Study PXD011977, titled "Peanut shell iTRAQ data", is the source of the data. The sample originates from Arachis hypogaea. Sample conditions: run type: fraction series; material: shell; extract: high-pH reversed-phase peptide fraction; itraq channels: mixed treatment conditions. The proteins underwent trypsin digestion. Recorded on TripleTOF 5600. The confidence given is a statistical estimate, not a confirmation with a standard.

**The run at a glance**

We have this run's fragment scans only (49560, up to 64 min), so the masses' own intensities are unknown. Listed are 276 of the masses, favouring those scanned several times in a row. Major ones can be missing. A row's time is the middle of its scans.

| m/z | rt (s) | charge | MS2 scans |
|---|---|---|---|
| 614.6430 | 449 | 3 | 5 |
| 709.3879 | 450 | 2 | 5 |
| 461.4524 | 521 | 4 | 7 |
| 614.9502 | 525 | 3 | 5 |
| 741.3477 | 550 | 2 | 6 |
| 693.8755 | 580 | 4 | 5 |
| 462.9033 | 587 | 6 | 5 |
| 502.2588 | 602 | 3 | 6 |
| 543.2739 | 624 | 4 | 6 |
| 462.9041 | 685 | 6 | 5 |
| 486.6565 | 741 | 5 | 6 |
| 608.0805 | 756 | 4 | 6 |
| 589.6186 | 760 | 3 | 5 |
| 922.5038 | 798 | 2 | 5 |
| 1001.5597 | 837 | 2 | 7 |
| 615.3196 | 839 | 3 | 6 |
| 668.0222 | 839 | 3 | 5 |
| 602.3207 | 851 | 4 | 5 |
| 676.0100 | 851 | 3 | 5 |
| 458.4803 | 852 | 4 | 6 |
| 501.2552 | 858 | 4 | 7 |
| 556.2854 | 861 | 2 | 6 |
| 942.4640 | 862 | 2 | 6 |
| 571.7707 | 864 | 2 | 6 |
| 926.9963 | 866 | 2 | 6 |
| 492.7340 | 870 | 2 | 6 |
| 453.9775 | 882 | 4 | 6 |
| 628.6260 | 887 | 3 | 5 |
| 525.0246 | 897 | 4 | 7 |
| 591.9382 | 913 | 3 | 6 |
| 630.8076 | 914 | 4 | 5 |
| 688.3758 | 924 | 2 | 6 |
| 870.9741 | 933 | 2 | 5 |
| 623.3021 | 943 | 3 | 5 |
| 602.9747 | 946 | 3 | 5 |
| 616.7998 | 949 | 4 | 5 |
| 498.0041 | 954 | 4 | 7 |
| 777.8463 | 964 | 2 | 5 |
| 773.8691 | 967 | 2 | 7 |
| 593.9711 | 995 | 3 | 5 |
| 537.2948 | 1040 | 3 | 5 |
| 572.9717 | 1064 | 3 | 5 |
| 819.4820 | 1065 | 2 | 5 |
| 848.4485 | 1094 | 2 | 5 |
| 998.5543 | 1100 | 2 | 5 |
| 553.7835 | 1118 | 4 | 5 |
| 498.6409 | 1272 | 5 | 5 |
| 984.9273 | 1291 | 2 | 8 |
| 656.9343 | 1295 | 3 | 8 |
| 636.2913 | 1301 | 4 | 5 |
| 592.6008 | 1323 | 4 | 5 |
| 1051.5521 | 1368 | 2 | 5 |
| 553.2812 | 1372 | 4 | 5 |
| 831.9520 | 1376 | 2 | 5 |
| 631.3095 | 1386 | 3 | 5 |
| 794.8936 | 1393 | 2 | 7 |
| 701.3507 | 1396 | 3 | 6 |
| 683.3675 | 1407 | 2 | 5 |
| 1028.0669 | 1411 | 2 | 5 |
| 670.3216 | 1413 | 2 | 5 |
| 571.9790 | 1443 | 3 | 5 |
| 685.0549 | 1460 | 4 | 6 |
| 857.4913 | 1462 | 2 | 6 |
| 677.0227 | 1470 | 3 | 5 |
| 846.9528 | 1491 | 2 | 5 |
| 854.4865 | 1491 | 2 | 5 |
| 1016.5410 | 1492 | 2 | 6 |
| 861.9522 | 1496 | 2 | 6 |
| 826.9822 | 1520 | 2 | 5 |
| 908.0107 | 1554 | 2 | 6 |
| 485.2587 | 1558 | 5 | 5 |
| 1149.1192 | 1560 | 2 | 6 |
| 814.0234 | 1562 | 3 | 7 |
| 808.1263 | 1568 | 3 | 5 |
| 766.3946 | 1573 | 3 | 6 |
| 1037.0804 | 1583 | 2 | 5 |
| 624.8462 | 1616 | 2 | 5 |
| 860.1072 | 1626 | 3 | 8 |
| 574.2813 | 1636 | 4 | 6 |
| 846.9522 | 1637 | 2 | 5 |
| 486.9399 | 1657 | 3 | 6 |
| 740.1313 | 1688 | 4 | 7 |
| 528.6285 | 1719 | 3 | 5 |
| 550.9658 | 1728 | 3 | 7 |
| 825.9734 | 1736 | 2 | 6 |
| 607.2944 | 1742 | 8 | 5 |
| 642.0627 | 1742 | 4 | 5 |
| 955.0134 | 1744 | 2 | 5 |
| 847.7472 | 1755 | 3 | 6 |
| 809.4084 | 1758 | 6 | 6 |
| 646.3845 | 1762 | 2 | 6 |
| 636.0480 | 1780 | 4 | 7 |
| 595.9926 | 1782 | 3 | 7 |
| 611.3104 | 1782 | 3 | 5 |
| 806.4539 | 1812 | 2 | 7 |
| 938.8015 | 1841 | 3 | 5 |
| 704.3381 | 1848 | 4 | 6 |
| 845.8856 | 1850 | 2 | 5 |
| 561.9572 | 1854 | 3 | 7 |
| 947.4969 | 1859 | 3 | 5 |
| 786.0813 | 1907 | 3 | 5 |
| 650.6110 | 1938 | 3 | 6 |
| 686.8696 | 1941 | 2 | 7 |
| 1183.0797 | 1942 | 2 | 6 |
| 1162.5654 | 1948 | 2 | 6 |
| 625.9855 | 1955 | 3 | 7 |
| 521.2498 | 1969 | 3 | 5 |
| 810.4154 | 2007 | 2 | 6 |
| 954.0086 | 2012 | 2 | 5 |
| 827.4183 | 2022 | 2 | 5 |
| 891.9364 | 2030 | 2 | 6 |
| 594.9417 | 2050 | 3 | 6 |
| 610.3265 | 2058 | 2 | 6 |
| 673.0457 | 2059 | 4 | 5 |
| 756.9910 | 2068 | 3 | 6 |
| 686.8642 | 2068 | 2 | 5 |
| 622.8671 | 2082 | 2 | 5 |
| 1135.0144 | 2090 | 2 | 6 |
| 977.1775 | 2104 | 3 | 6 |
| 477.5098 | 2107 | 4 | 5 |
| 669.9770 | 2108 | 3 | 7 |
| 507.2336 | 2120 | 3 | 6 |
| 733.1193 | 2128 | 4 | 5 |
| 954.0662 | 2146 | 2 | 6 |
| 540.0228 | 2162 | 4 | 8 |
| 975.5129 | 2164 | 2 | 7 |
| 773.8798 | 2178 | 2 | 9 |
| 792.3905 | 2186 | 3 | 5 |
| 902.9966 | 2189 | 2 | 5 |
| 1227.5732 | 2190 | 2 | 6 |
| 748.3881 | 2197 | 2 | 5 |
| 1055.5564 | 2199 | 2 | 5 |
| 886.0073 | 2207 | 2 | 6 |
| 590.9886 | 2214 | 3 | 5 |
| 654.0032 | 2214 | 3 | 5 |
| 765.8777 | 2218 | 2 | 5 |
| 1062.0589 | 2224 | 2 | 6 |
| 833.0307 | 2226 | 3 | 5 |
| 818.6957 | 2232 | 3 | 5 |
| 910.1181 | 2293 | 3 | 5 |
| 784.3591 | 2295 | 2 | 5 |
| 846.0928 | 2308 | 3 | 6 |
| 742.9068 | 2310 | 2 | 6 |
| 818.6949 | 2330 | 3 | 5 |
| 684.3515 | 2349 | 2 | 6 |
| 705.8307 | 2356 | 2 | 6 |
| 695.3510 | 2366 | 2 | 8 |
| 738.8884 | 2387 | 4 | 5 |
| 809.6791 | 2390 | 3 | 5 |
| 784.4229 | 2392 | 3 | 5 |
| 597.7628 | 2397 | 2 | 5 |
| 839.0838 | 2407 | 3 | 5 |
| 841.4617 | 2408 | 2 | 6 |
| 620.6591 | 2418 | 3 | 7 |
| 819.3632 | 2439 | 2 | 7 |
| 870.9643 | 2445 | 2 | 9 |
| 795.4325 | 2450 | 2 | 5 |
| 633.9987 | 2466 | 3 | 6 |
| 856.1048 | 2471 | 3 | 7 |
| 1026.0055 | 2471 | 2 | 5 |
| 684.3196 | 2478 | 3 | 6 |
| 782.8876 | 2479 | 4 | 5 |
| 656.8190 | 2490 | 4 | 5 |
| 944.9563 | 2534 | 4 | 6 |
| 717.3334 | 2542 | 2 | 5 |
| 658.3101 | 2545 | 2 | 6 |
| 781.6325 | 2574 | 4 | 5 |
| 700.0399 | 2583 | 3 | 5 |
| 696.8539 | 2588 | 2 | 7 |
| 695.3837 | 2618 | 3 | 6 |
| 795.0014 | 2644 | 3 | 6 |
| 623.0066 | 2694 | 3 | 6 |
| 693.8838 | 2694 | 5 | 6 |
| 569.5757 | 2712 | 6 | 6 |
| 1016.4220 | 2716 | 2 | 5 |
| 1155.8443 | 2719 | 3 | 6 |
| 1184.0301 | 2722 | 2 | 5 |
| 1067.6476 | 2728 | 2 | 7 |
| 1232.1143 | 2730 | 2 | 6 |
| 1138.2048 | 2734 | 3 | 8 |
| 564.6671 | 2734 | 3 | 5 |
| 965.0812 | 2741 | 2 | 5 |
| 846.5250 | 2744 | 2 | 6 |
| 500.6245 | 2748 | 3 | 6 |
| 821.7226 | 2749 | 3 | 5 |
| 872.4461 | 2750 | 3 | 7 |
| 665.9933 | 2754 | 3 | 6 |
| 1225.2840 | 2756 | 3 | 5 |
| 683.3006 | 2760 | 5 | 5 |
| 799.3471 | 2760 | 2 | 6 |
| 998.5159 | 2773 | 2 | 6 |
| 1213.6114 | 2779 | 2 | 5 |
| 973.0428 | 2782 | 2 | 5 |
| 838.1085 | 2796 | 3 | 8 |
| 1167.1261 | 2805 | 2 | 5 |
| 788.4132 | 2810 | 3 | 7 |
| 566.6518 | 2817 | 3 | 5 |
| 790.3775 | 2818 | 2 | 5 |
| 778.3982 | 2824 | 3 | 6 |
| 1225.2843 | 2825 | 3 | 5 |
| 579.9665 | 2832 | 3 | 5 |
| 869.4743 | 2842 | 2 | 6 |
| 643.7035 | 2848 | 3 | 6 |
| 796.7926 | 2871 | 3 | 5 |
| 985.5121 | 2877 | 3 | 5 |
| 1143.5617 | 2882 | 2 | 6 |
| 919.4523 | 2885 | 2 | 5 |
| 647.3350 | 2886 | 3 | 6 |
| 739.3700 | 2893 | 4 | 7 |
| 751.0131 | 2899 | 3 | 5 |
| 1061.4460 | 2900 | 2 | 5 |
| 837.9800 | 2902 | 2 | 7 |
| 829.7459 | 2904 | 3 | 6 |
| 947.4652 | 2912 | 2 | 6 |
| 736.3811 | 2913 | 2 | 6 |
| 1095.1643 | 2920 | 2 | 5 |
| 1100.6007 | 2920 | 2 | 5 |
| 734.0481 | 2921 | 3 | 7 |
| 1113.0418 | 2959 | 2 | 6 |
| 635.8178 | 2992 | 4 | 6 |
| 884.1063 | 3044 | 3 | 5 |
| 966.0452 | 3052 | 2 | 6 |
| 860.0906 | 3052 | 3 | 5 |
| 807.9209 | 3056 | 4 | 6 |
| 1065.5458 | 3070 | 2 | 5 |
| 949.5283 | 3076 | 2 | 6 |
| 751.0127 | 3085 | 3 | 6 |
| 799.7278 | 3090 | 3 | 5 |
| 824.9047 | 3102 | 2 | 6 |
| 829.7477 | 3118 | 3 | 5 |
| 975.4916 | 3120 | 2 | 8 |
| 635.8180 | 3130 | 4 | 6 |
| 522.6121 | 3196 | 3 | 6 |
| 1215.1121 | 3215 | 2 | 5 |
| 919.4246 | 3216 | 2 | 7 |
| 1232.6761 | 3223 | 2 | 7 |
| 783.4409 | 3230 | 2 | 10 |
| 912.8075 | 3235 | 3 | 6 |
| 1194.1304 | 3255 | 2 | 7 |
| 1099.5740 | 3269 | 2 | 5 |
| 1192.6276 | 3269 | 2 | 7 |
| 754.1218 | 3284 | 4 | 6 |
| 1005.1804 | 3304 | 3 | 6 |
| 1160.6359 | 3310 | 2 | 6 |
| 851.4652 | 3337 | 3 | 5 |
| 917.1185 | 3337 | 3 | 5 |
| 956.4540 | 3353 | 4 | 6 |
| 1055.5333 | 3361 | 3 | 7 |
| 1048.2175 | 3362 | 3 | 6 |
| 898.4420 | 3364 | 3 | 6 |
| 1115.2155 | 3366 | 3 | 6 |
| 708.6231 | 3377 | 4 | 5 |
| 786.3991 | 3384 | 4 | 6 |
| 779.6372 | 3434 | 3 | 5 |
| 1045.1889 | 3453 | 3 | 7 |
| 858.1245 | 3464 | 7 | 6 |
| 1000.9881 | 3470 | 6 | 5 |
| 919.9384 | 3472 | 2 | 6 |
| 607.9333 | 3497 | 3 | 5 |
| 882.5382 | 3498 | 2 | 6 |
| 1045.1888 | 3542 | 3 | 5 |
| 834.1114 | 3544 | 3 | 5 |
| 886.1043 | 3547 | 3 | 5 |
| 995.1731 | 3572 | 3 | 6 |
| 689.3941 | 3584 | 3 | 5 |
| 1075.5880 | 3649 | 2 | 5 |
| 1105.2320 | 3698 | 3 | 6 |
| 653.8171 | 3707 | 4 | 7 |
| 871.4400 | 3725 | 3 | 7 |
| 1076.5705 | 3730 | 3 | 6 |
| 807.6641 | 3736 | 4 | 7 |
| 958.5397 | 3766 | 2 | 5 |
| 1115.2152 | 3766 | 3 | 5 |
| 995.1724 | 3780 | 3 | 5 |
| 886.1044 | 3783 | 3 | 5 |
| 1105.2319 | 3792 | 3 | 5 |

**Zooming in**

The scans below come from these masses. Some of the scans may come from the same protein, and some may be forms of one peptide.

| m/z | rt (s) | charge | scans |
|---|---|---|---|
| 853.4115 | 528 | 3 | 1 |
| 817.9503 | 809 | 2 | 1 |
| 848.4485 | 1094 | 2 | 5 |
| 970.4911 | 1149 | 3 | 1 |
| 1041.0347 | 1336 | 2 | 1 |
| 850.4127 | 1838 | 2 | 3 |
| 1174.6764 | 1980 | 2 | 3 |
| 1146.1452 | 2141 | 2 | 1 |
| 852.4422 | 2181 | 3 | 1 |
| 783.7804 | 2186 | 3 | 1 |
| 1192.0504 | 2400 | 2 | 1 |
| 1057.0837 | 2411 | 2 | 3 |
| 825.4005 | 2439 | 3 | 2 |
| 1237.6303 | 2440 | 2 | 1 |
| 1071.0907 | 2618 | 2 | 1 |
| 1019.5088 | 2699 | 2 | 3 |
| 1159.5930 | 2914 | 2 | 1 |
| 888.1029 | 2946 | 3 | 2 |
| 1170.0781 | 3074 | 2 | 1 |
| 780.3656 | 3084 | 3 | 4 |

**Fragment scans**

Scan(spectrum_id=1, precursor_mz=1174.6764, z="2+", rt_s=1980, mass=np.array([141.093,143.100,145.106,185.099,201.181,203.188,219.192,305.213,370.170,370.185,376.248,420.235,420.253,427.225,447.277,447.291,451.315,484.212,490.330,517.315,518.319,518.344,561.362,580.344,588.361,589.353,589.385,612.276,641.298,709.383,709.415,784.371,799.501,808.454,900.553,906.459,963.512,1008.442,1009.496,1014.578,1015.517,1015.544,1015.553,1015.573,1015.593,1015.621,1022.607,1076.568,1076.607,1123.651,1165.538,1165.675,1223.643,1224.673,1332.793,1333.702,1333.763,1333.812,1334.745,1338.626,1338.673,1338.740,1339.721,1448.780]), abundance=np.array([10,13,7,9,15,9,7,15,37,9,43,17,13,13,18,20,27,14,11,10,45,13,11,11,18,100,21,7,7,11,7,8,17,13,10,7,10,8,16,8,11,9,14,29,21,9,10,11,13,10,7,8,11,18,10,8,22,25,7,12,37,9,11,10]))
Candidate: (itraq8)-AAAAPLTDPITLTVEEK(itraq8)
Match confidence: 99%
Matched peaks:
cleaved tag: 305.213
b1: 376.248
PLTD internal: 427.225
b2: 447.291
y1: 451.315
a3: 490.330
b3: 518.319
a4: 561.362
y2: 580.344
b4: 589.353
y3: 709.415
b6: 799.501
y4: 808.454
b7: 900.553
b8: 1015.573
y6: 1022.607
y7: 1123.651
precursor-H2O++: 1165.675
y9: 1333.812
y10: 1448.780

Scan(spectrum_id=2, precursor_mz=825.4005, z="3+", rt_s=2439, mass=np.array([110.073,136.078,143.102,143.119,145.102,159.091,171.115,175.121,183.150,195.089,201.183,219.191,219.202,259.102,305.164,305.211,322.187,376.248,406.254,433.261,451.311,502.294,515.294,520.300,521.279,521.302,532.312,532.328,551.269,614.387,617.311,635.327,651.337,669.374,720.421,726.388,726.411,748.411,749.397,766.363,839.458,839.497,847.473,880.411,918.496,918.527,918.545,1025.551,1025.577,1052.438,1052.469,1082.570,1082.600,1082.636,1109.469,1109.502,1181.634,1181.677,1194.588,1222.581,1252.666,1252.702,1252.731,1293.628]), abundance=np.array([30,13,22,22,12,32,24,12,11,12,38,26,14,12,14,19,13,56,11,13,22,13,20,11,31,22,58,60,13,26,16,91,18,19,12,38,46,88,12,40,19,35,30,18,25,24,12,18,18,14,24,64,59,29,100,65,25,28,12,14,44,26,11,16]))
Candidate: (itraq8)-AGSMDNGDGIAVGWLGHPIFR
Match confidence: 99%
Matched peaks:
imm(H): 110.073
GI-CO internal: 143.119
imm(W): 159.091
GI internal: 171.115
y1: 175.121
GH internal: 195.089
y2-NH3: 305.164
cleaved tag: 305.211
y2: 322.187
b1: 376.248
b2: 433.261
b3-H2O: 502.294
y4-NH3: 515.294
b3: 520.300
y4: 532.328
b4: 651.337
y5: 669.374
y6: 726.411
b5: 766.363
y7: 839.497
b6: 880.411
y8: 1025.577
b8: 1052.469
y9: 1082.600
b9: 1109.469
y10: 1181.677
a10: 1194.588
b10: 1222.581
y11: 1252.702
b11: 1293.628

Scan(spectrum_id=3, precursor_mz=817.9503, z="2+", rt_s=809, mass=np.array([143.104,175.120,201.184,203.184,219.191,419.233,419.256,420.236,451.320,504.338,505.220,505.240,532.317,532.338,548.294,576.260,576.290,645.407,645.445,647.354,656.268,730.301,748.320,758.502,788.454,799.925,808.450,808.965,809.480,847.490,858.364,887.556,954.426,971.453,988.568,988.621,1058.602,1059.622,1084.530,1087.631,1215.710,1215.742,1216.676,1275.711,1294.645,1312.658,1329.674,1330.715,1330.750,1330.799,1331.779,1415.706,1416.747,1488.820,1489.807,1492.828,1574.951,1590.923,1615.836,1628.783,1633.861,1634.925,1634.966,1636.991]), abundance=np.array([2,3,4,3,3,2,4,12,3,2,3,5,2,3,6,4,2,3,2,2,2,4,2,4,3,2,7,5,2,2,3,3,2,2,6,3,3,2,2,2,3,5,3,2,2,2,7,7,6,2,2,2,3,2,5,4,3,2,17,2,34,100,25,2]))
Candidate: (itraq8)-DQVTVTQVTIAR
Match confidence: 90%
Matched peaks:
y1: 175.120
b1: 420.236
b2: 548.294
b3: 647.354
y7: 788.454
precursor-H2O++: 808.965
precursor-NH3++: 809.480
b5: 847.490
y8: 887.556
y9: 988.568
b7-H2O: 1058.602
b7-H2O M+1: 1059.622
y10: 1087.631
y11: 1215.710
precursor: 1634.925

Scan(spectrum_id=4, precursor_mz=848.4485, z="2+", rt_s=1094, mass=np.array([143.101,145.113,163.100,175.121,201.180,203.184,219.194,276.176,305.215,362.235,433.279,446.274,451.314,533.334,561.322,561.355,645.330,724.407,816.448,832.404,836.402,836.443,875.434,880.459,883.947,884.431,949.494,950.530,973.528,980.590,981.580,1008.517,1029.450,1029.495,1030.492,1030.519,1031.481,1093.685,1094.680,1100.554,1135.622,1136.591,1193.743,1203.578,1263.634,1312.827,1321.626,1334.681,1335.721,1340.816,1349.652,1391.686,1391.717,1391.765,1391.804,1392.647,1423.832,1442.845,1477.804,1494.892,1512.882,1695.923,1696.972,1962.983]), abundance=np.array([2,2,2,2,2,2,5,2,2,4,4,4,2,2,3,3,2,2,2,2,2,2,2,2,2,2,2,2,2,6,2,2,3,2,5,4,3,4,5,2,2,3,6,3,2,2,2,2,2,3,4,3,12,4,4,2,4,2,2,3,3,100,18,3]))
Candidate: (itraq8)-GAQYGVQIETAVR
Match confidence: 90%
Matched peaks:
y1: 175.121
cleaved tag: 305.215
b1: 362.235
b2: 433.279
y4: 446.274
a3: 533.334
b3: 561.322
b4: 724.407
y7: 816.448
b6: 880.459
b7: 1008.517
y10: 1135.622
y11: 1263.634
y12: 1334.681
precursor: 1695.923
Probably mixed in: (itraq8)-K(itraq8)NEIVFTAPTGEEINNR (3+), giving y5 645.330, b3 980.590, y9 1029.495, b4 1093.685

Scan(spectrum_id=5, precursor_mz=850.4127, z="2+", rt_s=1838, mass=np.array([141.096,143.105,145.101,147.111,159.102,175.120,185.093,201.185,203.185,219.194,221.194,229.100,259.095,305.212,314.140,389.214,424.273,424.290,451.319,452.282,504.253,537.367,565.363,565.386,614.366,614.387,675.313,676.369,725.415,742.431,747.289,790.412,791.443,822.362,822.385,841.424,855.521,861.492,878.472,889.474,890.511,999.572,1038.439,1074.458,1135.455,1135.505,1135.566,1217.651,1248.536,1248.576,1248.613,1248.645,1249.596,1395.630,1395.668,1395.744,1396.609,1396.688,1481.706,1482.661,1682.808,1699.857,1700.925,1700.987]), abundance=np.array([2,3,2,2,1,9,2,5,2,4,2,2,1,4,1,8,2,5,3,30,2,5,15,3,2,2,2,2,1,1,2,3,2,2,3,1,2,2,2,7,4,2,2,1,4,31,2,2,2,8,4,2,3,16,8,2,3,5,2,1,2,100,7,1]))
Candidate: (itraq8)-FLPSEFGNDVDR
Match confidence: 99%
Matched peaks:
y1: 175.120
cleaved tag: 305.212
PSE internal: 314.140
y3: 389.214
a1: 424.290
b1: 452.282
y4: 504.253
a2: 537.367
b2: 565.363
y6: 675.313
y7: 822.385
precursor-H2O++: 841.424
b5: 878.472
y9: 1038.439
y10: 1135.505
y11: 1248.576
y11 M+1: 1249.596
precursor: 1699.857

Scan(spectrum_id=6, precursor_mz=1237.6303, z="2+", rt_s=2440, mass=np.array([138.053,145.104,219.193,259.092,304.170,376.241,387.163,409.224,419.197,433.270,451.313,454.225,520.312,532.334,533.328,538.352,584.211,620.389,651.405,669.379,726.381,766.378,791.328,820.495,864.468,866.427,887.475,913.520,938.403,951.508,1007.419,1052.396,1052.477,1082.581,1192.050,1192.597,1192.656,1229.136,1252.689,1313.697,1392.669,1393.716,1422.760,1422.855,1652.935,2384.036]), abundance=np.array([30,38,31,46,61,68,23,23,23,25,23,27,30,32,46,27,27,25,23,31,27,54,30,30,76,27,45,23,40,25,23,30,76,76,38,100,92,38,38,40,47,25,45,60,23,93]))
Same neutral mass as scan 2, in a different charge state and at about the same time. The peaks in common include that scan's b2, b3, b5, b8, y4, y5, y9 and y11.
Candidate: (itraq8)-AGSMDNGDGIAVGWLGHPIFR
Match confidence: 99%
Matched peaks:
b1: 376.241
b2: 433.270
b3: 520.312
y4: 532.334
y5: 669.379
y6: 726.381
b5: 766.378
b8: 1052.477
y9: 1082.581
precursor-NH3++: 1229.136
y11: 1252.689
b12: 1392.669
y13: 1422.760

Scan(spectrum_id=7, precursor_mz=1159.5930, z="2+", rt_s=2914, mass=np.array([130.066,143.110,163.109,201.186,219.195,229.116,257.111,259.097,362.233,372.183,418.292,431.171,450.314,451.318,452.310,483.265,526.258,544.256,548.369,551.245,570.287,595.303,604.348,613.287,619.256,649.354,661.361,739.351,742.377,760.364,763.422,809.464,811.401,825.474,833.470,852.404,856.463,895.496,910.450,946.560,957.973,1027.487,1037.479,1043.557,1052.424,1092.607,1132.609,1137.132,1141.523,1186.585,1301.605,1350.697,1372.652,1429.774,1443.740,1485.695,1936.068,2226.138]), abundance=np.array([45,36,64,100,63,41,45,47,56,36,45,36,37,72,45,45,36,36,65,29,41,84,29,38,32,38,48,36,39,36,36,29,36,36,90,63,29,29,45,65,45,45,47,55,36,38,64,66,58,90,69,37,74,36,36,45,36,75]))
Candidate: (itraq8)-GTGEALLADFEVSEGIYSR
Match confidence: 99%
Matched peaks:
b1: 362.233
y5: 595.303
b4: 649.354
y7: 811.401
b6: 833.470
y8: 910.450
b7: 946.560
b9: 1132.609
y10: 1186.585
y11: 1301.605
y12: 1372.652
y13: 1485.695

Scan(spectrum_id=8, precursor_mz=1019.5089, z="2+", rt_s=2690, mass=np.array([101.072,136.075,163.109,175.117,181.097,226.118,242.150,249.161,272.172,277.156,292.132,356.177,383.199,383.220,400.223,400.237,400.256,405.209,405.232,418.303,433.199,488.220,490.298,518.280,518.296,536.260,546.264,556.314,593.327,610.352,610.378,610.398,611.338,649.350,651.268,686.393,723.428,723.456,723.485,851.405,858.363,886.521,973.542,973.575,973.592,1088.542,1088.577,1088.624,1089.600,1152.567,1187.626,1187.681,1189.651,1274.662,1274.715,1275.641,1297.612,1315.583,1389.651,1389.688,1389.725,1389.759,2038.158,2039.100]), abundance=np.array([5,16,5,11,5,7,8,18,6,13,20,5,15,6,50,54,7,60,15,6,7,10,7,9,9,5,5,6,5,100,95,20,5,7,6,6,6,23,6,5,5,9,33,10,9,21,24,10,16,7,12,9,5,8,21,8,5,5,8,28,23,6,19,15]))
Candidate: IYQLMDSVDSYIPIPQR
Match confidence: 99%
Matched peaks:
imm(Q): 101.072
imm(Y): 136.075
y1: 175.117
PQ internal: 226.118
QL internal: 242.150
a2: 249.161
b2: 277.156
YQ internal: 292.132
y3-NH3: 383.199
y3: 400.237
b3: 405.209
QLMD internal: 488.220
a4: 490.298
b4: 518.296
y9-NH3++: 536.260
y5-NH3: 593.327
y5: 610.378
b5: 649.350
y6: 723.456
b7: 851.405
y7: 886.521
y8: 973.542
y9: 1088.577
b10: 1152.567
y10: 1187.626
y11: 1274.662
b11-H2O: 1297.612
b11: 1315.583
y12: 1389.688

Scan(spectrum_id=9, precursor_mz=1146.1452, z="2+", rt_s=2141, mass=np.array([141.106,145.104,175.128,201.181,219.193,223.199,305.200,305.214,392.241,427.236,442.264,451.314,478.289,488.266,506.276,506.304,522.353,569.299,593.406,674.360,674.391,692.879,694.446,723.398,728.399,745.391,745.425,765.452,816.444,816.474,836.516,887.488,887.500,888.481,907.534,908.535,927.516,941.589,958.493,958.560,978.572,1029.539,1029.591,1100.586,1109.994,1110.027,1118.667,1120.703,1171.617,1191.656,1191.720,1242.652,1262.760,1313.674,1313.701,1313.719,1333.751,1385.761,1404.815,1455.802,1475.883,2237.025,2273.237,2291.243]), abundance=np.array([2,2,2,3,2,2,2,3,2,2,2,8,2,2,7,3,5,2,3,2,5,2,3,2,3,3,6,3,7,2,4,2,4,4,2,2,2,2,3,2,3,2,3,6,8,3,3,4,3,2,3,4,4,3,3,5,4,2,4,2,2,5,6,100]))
Candidate: (itraq8)-SNPAAAAAAAAAAAAAATAAK(itraq8)
Match confidence: 99%
Matched peaks:
cleaved tag: 305.214
b1: 392.241
y1: 451.314
a2: 478.289
b2-H2O: 488.266
b2: 506.276
y2: 522.353
y3: 593.406
b4: 674.391
y4: 694.446
b5-NH3: 728.399
b5: 745.425
y5: 765.452
b6: 816.444
y6: 836.516
b7: 887.488
y7: 907.534
b8: 958.493
y8: 978.572
b9: 1029.539
b10: 1100.586
y10: 1120.703
b11: 1171.617
y11: 1191.720
b12: 1242.652
y12: 1262.760
b13: 1313.719
y13: 1333.751
y14: 1404.815
b15: 1455.802
y15: 1475.883

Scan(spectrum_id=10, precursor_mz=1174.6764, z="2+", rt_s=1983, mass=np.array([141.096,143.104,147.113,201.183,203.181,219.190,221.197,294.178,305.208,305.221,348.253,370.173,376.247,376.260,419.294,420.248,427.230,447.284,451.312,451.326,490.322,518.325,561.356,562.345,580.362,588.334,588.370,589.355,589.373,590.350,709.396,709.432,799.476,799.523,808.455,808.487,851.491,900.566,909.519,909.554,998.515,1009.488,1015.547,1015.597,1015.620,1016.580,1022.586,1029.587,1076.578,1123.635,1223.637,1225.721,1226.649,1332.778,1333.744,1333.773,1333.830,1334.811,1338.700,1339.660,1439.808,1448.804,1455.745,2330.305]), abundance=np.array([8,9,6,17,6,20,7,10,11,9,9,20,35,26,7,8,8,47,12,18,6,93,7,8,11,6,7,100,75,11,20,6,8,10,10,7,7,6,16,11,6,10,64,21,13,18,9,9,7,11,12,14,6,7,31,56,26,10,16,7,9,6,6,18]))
The same precursor as scan 1 and at about the same time. Recurring here: that scan's b2, b3, b4, b7, y1, y6, y7 and y10.
Candidate: (itraq8)-AAAAPLTDPITLTVEEK(itraq8)
Match confidence: 99%
Matched peaks:
cleaved tag: 305.208
a1: 348.253
b1: 376.247
a2: 419.294
b2: 447.284
y1: 451.312
a3: 490.322
b3: 518.325
a4: 561.356
y2-H2O: 562.345
y2: 580.362
b4: 589.355
b4 M+1: 590.350
y3: 709.396
b6: 799.476
y4: 808.487
b7: 900.566
y5: 909.519
b8: 1015.597
y6: 1022.586
y7: 1123.635
b10: 1225.721
y9: 1333.773
b12: 1439.808
y10: 1448.804

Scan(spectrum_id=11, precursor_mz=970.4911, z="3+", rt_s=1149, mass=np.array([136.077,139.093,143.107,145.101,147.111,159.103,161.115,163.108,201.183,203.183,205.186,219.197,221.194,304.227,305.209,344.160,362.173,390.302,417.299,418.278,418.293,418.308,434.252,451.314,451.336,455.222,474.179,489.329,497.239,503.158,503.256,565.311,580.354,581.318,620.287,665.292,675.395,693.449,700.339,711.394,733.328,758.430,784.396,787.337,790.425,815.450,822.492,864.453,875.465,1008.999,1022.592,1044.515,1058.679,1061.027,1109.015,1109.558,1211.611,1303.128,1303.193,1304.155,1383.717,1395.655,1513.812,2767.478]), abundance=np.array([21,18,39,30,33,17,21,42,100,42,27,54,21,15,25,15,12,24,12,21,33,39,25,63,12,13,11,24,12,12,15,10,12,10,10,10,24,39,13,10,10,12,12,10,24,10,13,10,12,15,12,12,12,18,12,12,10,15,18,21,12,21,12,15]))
Candidate: (itraq8)-LAADDK(itraq8)YEDEEEAELEK(itraq8)
Match confidence: 99%
Matched peaks:
imm(Y): 136.077
cleaved tag: 305.209
a1: 390.302
b1: 418.293
y1: 451.314
b2: 489.329
EDEE internal: 503.158
y6-NH3++: 503.256
y2: 580.354
b4: 675.395
y3: 693.449
DK(itraq8)Y internal: 711.394
b5: 790.425
b9++: 815.450
y4: 822.492
b12++: 1008.999
y6: 1022.592
b13++: 1044.515
b14++: 1109.015
y13-NH3++: 1109.558
y9: 1395.655

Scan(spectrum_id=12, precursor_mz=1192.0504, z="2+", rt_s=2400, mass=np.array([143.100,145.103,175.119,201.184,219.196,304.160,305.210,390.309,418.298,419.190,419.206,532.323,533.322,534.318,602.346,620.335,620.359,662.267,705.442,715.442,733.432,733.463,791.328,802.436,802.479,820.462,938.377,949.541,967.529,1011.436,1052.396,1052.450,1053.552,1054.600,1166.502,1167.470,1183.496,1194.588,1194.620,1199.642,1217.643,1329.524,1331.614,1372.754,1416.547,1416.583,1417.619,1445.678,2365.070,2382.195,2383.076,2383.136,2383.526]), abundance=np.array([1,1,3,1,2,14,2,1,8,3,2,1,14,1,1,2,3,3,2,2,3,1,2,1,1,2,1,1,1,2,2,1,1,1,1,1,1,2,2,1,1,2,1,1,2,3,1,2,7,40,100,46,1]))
Candidate: unidentified

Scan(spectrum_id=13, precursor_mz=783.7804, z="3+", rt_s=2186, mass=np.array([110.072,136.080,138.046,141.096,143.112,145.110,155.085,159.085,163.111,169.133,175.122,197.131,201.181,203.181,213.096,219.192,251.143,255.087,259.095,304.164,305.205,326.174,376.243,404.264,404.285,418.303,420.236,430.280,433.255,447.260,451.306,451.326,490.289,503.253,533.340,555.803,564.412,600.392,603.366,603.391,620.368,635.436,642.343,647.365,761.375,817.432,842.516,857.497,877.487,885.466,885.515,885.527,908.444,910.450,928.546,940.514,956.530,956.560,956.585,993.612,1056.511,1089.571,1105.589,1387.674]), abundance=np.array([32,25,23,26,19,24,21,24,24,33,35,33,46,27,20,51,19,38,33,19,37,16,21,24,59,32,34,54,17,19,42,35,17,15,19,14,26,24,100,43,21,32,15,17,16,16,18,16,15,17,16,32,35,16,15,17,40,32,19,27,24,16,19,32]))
Candidate: (itraq8)-ANLPGQAVTSLGSTLAIK(itraq8)
Match confidence: 99%
Matched peaks:
b1: 376.243
y1: 451.326
b2: 490.289
y2: 564.412
b3: 603.366
y3: 635.436
b6: 885.515
a7: 928.546
b7: 956.560
y7: 993.612

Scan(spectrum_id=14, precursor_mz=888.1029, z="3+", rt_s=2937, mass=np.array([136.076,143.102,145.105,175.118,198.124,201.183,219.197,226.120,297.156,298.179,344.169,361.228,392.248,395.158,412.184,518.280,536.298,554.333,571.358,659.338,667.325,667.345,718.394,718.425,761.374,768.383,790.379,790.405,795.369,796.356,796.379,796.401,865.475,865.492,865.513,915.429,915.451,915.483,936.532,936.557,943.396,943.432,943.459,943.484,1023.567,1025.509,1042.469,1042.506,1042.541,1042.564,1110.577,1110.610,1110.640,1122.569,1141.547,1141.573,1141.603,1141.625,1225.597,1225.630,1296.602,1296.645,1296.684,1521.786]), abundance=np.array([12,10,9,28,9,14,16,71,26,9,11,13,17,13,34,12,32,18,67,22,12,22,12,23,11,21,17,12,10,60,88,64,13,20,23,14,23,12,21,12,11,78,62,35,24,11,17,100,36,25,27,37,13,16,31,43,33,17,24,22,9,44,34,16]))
Candidate: (itraq8)-SGSMEFVVPQADSSAFFPISVR
Match confidence: 99%
Matched peaks:
y1: 175.118
PQ-CO internal: 198.124
PQ internal: 226.120
PQA internal: 297.156
PIS internal: 298.179
y3: 361.228
b1: 392.248
PQAD internal: 412.184
b3-H2O: 518.280
b3: 536.298
y5-NH3: 554.333
y5: 571.358
b4: 667.345
y6: 718.425
y14++: 761.374
a5: 768.383
b5: 796.379
y7: 865.492
a6: 915.451
y8: 936.532
b6: 943.459
y9: 1023.567
b7: 1042.506
y10: 1110.610
b8: 1141.573
y11: 1225.630
y12: 1296.645
y14: 1521.786

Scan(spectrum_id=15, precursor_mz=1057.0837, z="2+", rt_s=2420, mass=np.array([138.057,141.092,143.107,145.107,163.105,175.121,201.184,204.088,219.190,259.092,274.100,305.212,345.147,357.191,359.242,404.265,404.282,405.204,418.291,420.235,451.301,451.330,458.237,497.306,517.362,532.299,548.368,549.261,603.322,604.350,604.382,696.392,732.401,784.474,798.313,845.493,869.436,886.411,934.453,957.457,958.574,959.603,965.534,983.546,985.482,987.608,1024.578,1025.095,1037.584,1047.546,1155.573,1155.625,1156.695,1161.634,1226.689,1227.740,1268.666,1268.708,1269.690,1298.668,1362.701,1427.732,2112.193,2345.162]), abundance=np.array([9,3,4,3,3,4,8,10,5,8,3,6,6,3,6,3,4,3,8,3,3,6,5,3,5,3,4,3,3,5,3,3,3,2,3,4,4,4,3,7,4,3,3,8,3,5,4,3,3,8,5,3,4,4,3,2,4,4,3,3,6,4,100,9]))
Candidate: (itraq8)-LADQILVVAPADEDALR
Match confidence: 99%
Matched peaks:
y1: 175.121
cleaved tag: 305.212
y3: 359.242
b1: 418.291
y5: 603.322
b3: 604.350
b4: 732.401
b5: 845.493
y8: 886.411
y9: 957.457
b6: 958.574
y11: 1155.625
b8: 1156.695
b9: 1227.740
y12: 1268.666
y12 M+1: 1269.690

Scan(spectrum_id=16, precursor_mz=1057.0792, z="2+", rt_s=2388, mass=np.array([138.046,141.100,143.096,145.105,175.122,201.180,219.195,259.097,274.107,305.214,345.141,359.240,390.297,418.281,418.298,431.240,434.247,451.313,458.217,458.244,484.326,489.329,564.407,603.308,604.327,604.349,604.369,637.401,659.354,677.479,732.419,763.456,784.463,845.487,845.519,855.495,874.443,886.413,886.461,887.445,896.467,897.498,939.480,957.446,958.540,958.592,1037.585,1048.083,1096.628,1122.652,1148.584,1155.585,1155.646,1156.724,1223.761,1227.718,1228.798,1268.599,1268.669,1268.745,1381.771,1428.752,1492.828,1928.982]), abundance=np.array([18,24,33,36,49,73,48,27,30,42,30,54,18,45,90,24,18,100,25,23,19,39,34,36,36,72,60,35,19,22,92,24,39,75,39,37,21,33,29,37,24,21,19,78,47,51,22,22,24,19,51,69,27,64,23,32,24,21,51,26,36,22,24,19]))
The same precursor as scan 15. The peaks in common include scan 15's b6, b9, y1, y3, y5, y8, y9 and y12.
Candidate: (itraq8)-LADQILVVAPADEDALR
Match confidence: 99%
Matched peaks:
y1: 175.122
cleaved tag: 305.214
y3: 359.240
a1: 390.297
b1: 418.298
b2: 489.329
y5: 603.308
b3: 604.369
b4: 732.419
b5: 845.519
y8: 886.413
y9-H2O: 939.480
y9: 957.446
b6: 958.592
precursor-H2O++: 1048.083
y11: 1155.585
b8: 1156.724
b9: 1227.718
y12: 1268.669
y13: 1381.771
b12-H2O: 1492.828

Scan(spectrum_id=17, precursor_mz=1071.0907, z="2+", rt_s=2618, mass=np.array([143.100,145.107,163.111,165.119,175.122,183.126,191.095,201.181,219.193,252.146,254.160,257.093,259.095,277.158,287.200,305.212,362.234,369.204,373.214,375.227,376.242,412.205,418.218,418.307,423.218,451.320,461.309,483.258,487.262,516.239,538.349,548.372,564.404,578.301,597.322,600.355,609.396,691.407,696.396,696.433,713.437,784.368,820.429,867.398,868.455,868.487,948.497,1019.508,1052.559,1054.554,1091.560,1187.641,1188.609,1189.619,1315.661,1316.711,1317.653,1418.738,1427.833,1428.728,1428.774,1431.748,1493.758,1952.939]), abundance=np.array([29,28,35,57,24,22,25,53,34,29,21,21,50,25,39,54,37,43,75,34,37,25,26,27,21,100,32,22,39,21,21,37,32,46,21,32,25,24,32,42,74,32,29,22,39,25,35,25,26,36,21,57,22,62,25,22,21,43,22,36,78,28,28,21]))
Candidate: (itraq8)-ASDIEGAAAVLDSAIK(itraq8) isolated at M+2
Match confidence: 99%
Matched peaks:
cleaved tag: 305.212
b1: 376.242
y1: 451.320
y2: 564.404
b3: 578.301
b4: 691.407
b5: 820.429
b7: 948.497
b8: 1019.508
b10: 1189.619
y12-NH3: 1431.748

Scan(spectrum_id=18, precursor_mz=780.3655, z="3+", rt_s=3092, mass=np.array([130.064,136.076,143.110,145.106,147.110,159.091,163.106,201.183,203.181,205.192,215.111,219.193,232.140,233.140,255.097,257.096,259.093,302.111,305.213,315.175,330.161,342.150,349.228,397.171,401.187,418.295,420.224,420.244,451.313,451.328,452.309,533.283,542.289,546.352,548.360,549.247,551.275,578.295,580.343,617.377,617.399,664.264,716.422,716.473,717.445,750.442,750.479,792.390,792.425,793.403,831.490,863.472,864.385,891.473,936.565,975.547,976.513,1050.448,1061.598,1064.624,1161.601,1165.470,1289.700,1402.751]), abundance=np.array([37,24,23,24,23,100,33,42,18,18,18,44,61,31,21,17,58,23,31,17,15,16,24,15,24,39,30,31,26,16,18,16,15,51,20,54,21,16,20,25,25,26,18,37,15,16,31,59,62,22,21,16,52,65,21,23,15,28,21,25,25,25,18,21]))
Candidate: (itraq8)-DTGVDVIGLDWTVDMADGR
Match confidence: 99%
Matched peaks:
imm(W): 159.091
y2-NH3: 215.111
y2: 232.140
cleaved tag: 305.213
y4-NH3: 401.187
b1: 420.244
y5: 549.247
b3: 578.295
y6: 664.264
b5: 792.390
b5 M+1: 793.403
a6: 863.472
y8: 864.385
b6: 891.473
y9: 1050.448
b8: 1061.598
y10: 1165.470
b10: 1289.700

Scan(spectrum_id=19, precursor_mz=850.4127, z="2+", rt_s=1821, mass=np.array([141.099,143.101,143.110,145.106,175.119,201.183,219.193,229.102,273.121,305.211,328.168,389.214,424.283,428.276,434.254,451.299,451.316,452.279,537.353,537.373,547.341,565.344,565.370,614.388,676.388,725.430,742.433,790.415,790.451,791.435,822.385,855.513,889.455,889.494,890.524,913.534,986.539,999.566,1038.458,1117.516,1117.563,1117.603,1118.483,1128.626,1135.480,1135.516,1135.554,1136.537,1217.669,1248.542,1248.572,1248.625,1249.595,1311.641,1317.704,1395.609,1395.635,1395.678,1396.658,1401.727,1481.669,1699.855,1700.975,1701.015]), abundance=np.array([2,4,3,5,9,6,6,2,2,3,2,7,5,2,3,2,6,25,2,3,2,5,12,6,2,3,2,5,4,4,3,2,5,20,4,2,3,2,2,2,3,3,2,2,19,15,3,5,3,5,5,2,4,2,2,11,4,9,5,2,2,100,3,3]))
The same precursor as scan 5 and at about the same time. The peaks in common include scan 5's b1, b2, y1, y3, y7, y9, y10 and y11.
Candidate: (itraq8)-FLPSEFGNDVDR
Match confidence: 99%
Matched peaks:
y1: 175.119
y2-NH3: 273.121
cleaved tag: 305.211
y3: 389.214
a1: 424.283
b1: 452.279
a2: 537.373
b2-H2O: 547.341
b2: 565.370
y7: 822.385
y9: 1038.458
y10-H2O: 1117.516
y10-NH3: 1118.483
y10: 1135.516
y10 M+1: 1136.537
y11: 1248.572
y11 M+1: 1249.595
b9: 1311.641
precursor: 1699.855
Probably mixed in: (itraq8)-ELENVPMVTTESGLQYK(itraq8) (3+), giving y1 451.316, y2 614.388, b3 676.388, y3 742.433, b4 790.415, y4 855.513, b5 889.494, b6 986.539, y6 999.566, b7 1117.603, y7 1128.626, b9 1317.704

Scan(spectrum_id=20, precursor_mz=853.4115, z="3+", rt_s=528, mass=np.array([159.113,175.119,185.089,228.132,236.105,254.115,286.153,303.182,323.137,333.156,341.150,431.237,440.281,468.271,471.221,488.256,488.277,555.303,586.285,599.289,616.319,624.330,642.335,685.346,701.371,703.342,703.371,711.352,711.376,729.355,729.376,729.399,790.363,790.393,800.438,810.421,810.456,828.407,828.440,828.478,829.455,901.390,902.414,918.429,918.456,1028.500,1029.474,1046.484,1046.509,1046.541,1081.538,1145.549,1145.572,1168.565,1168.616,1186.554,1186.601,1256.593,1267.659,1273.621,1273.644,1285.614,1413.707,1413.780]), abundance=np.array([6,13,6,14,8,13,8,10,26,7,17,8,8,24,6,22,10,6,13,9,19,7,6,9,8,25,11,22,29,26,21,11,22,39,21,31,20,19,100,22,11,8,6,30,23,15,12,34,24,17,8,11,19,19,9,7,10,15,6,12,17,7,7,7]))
Candidate: (itraq8)-YSSSVPSSSVQVQQSSQGQQR
Match confidence: 99%
Matched peaks:
y1: 175.119
PS internal: 185.089
VQ internal: 228.132
y2-NH3: 286.153
y2: 303.182
y3: 431.237
a1: 440.281
b1: 468.271
y4-NH3: 471.221
y4: 488.256
b2: 555.303
PSSSVQ internal: 586.285
y5-NH3: 599.289
y5: 616.319
b3-H2O: 624.330
b3: 642.335
y6-H2O: 685.346
a4: 701.371
y6: 703.342
b4-H2O: 711.352
b4: 729.376
y7: 790.393
a5: 800.438
b5-H2O: 810.421
b5: 828.440
b5 M+1: 829.455
y8-NH3: 901.390
y8: 918.429
y9-H2O: 1028.500
y9-NH3: 1029.474
y9: 1046.509
b8-H2O: 1081.538
y10: 1145.572
b9-H2O: 1168.565
b9: 1186.601
y11-NH3: 1256.593
b10-H2O: 1267.659
y11: 1273.621
b10: 1285.614
b11: 1413.707

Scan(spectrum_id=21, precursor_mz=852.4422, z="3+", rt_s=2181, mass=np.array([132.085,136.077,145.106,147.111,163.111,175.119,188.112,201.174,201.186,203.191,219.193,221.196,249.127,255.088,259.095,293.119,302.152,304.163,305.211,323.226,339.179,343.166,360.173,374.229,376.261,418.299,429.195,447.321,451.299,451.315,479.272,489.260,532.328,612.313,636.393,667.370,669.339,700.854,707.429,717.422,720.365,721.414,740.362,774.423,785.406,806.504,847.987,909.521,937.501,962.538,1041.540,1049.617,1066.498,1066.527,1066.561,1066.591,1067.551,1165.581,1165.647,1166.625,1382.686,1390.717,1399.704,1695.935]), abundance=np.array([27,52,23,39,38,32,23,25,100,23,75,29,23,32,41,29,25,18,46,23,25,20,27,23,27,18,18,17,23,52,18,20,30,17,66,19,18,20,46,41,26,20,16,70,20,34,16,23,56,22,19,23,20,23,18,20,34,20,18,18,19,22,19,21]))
Candidate: (itraq8)-IGGVSFPLNGSNGSSASMRTRR
Match confidence: 60%
Not ruled out: (itraq8)-LNLHDEASASPIRHSLFTSR, probability 5%
The fragments do not clearly separate these candidates.
Matched peaks for the leading candidate:
y1: 175.119
cleaved tag: 305.211
b1: 418.299
a2: 447.321
b3: 532.328
b7: 962.538
Probably mixed in: (itraq8)-AVGNAGYEVGADVSGVVAGGAK(itraq8) (3+), giving y1 451.315, y4 636.393, y5 707.429, b5 717.422, y6 806.504, b7 937.501, y9 1049.617, b8 1066.561

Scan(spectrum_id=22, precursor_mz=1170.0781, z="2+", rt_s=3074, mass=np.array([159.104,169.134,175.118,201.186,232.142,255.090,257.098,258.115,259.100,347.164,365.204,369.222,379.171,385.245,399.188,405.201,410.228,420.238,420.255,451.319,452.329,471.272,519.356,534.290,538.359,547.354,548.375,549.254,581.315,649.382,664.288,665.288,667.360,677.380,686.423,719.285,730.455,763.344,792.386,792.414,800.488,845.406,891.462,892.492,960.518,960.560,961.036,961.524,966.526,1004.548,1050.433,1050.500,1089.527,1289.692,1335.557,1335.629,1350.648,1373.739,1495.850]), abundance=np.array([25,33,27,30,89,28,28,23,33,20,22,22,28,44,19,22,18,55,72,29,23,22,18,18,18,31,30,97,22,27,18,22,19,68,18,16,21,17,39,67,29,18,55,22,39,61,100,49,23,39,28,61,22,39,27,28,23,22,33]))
Same neutral mass as scan 18, at another charge and at about the same time. The peaks in common include that scan's b1, b6, b10, y2 and y5.
Candidate: (itraq8)-DTGVDVIGLDWTVDMADGR
Match confidence: 99%
Matched peaks:
y1: 175.118
y2: 232.142
y3: 347.164
b1: 420.238
y5: 549.254
a4: 649.382
y6: 664.288
b4: 677.380
y7: 763.344
b5: 792.414
b6: 891.462
b7: 1004.548
y9: 1050.500
b10: 1289.692
y12: 1335.629

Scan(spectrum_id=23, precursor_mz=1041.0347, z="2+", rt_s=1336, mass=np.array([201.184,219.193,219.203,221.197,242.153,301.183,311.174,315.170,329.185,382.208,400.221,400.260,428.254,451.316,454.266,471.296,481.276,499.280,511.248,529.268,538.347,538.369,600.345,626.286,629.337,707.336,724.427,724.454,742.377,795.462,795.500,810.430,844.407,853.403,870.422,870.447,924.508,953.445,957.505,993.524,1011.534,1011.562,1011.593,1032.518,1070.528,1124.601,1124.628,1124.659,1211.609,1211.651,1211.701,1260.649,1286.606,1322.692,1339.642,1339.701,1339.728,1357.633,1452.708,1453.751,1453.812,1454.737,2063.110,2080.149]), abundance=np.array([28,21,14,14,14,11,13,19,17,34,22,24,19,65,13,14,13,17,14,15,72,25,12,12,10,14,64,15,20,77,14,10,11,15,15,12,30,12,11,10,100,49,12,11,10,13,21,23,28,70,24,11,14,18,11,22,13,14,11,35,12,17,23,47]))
Candidate: VSAGLAENQSLSEAWSK(itraq8)
Match confidence: 99%
Matched peaks:
AGL internal: 242.153
QSL-H2O internal: 311.174
b4: 315.170
QSL internal: 329.185
b5: 428.254
y1: 451.316
a6: 471.296
b6-H2O: 481.276
b6: 499.280
y2: 538.347
y3: 724.427
b8: 742.377
y4: 795.462
b9-NH3: 853.403
b9: 870.422
y5: 924.508
y6-H2O: 993.524
y6: 1011.534
precursor-NH3++: 1032.518
b11: 1070.528
y7: 1124.628
y8: 1211.651
b13: 1286.606
y9-NH3: 1322.692
b14-H2O: 1339.642
y9: 1339.728
b14: 1357.633
y10: 1453.751
y10 M+1: 1454.737

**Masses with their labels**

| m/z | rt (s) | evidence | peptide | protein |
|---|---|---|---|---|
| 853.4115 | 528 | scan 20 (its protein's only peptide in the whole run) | (itraq8)-YSSSVPSSSVQVQQSSQGQQR | RNA helicase (A0A445D3E6) (rests on one peptide) |
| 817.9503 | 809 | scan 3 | (itraq8)-DQVTVTQVTIAR | Prefoldin subunit 3 (A0A445AWC4) |
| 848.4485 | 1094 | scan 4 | (itraq8)-GAQYGVQIETAVR | Chi |
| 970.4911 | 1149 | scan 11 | (itraq8)-LAADDK(itraq8)YEDEEEAELEK(itraq8) | Chi |
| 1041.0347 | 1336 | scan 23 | VSAGLAENQSLSEAWSK(itraq8) | psbB |
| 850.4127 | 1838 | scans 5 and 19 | (itraq8)-FLPSEFGNDVDR | NmrA-like domain-containing protein (A0A445CEB3) |
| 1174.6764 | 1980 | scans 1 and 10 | (itraq8)-AAAAPLTDPITLTVEEK(itraq8) | Coatomer subunit delta (A0A445BEC7) |
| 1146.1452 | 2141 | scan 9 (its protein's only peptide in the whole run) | (itraq8)-SNPAAAAAAAAAAAAAATAAK(itraq8) | C2H2-type domain-containing protein (A0A445C8I5) (rests on one peptide) |
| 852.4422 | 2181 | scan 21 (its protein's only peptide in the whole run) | (itraq8)-IGGVSFPLNGSNGSSASMRTRR (uncertain) | GRF-type domain-containing protein (A0A444YSB7), if the peptide is right (rests on one peptide) |
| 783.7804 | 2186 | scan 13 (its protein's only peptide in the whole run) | (itraq8)-ANLPGQAVTSLGSTLAIK(itraq8) | D-ribulose kinase (A0A445A8G4) (rests on one peptide) |
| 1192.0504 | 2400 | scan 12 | not assigned | - |
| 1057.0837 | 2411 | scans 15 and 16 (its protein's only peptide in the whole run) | (itraq8)-LADQILVVAPADEDALR | Signal recognition particle subunit SRP72 (A0A445DLV0) (rests on one peptide) |
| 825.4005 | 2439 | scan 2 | (itraq8)-AGSMDNGDGIAVGWLGHPIFR | psbB |
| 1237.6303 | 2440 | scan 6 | (itraq8)-AGSMDNGDGIAVGWLGHPIFR | psbB |
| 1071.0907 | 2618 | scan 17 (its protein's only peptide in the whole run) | (itraq8)-ASDIEGAAAVLDSAIK(itraq8) isolated at M+2 | Signal recognition particle subunit SRP72 (A0A445DLV0) (rests on one peptide) |
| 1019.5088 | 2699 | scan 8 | IYQLMDSVDSYIPIPQR | Elongation factor Tu (A0A445AB33) |
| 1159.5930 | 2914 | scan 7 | (itraq8)-GTGEALLADFEVSEGIYSR | Prefoldin subunit 3 (A0A445AWC4) |
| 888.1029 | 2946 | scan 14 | (itraq8)-SGSMEFVVPQADSSAFFPISVR | Coatomer subunit delta (A0A445BEC7) |
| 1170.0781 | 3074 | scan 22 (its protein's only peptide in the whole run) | (itraq8)-DTGVDVIGLDWTVDMADGR | Uroporphyrinogen decarboxylase (A0A445CI62) (rests on one peptide) |
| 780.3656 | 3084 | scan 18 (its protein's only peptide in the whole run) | (itraq8)-DTGVDVIGLDWTVDMADGR | Uroporphyrinogen decarboxylase (A0A445CI62) (rests on one peptide) |

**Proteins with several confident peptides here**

- Scans 1, 10 and 14: 2 peptides of Coatomer subunit delta (Ahy_A09g041969, A0A445BEC7). These scans cover residues 279-295 and 468-489 of its 529 residues.
- Scans 2, 6 and 23: 2 peptides of Photosystem II CP47 reaction center protein (psbB, A0A191UJ98). These scans cover residues 288-304 and 327-347 of its 508 residues.
- Scans 3 and 7: 2 peptides of Prefoldin subunit 3 (Ahy_B01g055507, A0A445AWC4). These scans cover residues 88-106 and 159-170 of its 191 residues.
- Scans 4 and 11: 2 peptides of Chalcone-flavonone isomerase family protein (Chi, G3LT02). These scans cover residues 97-109 and 112-128 of its 209 residues.
- Scans 15, 16 and 17: 2 peptides of Signal recognition particle subunit SRP72 (Ahy_A03g010191, A0A445DLV0). These scans cover residues 42-58 and 432-447 of its 664 residues.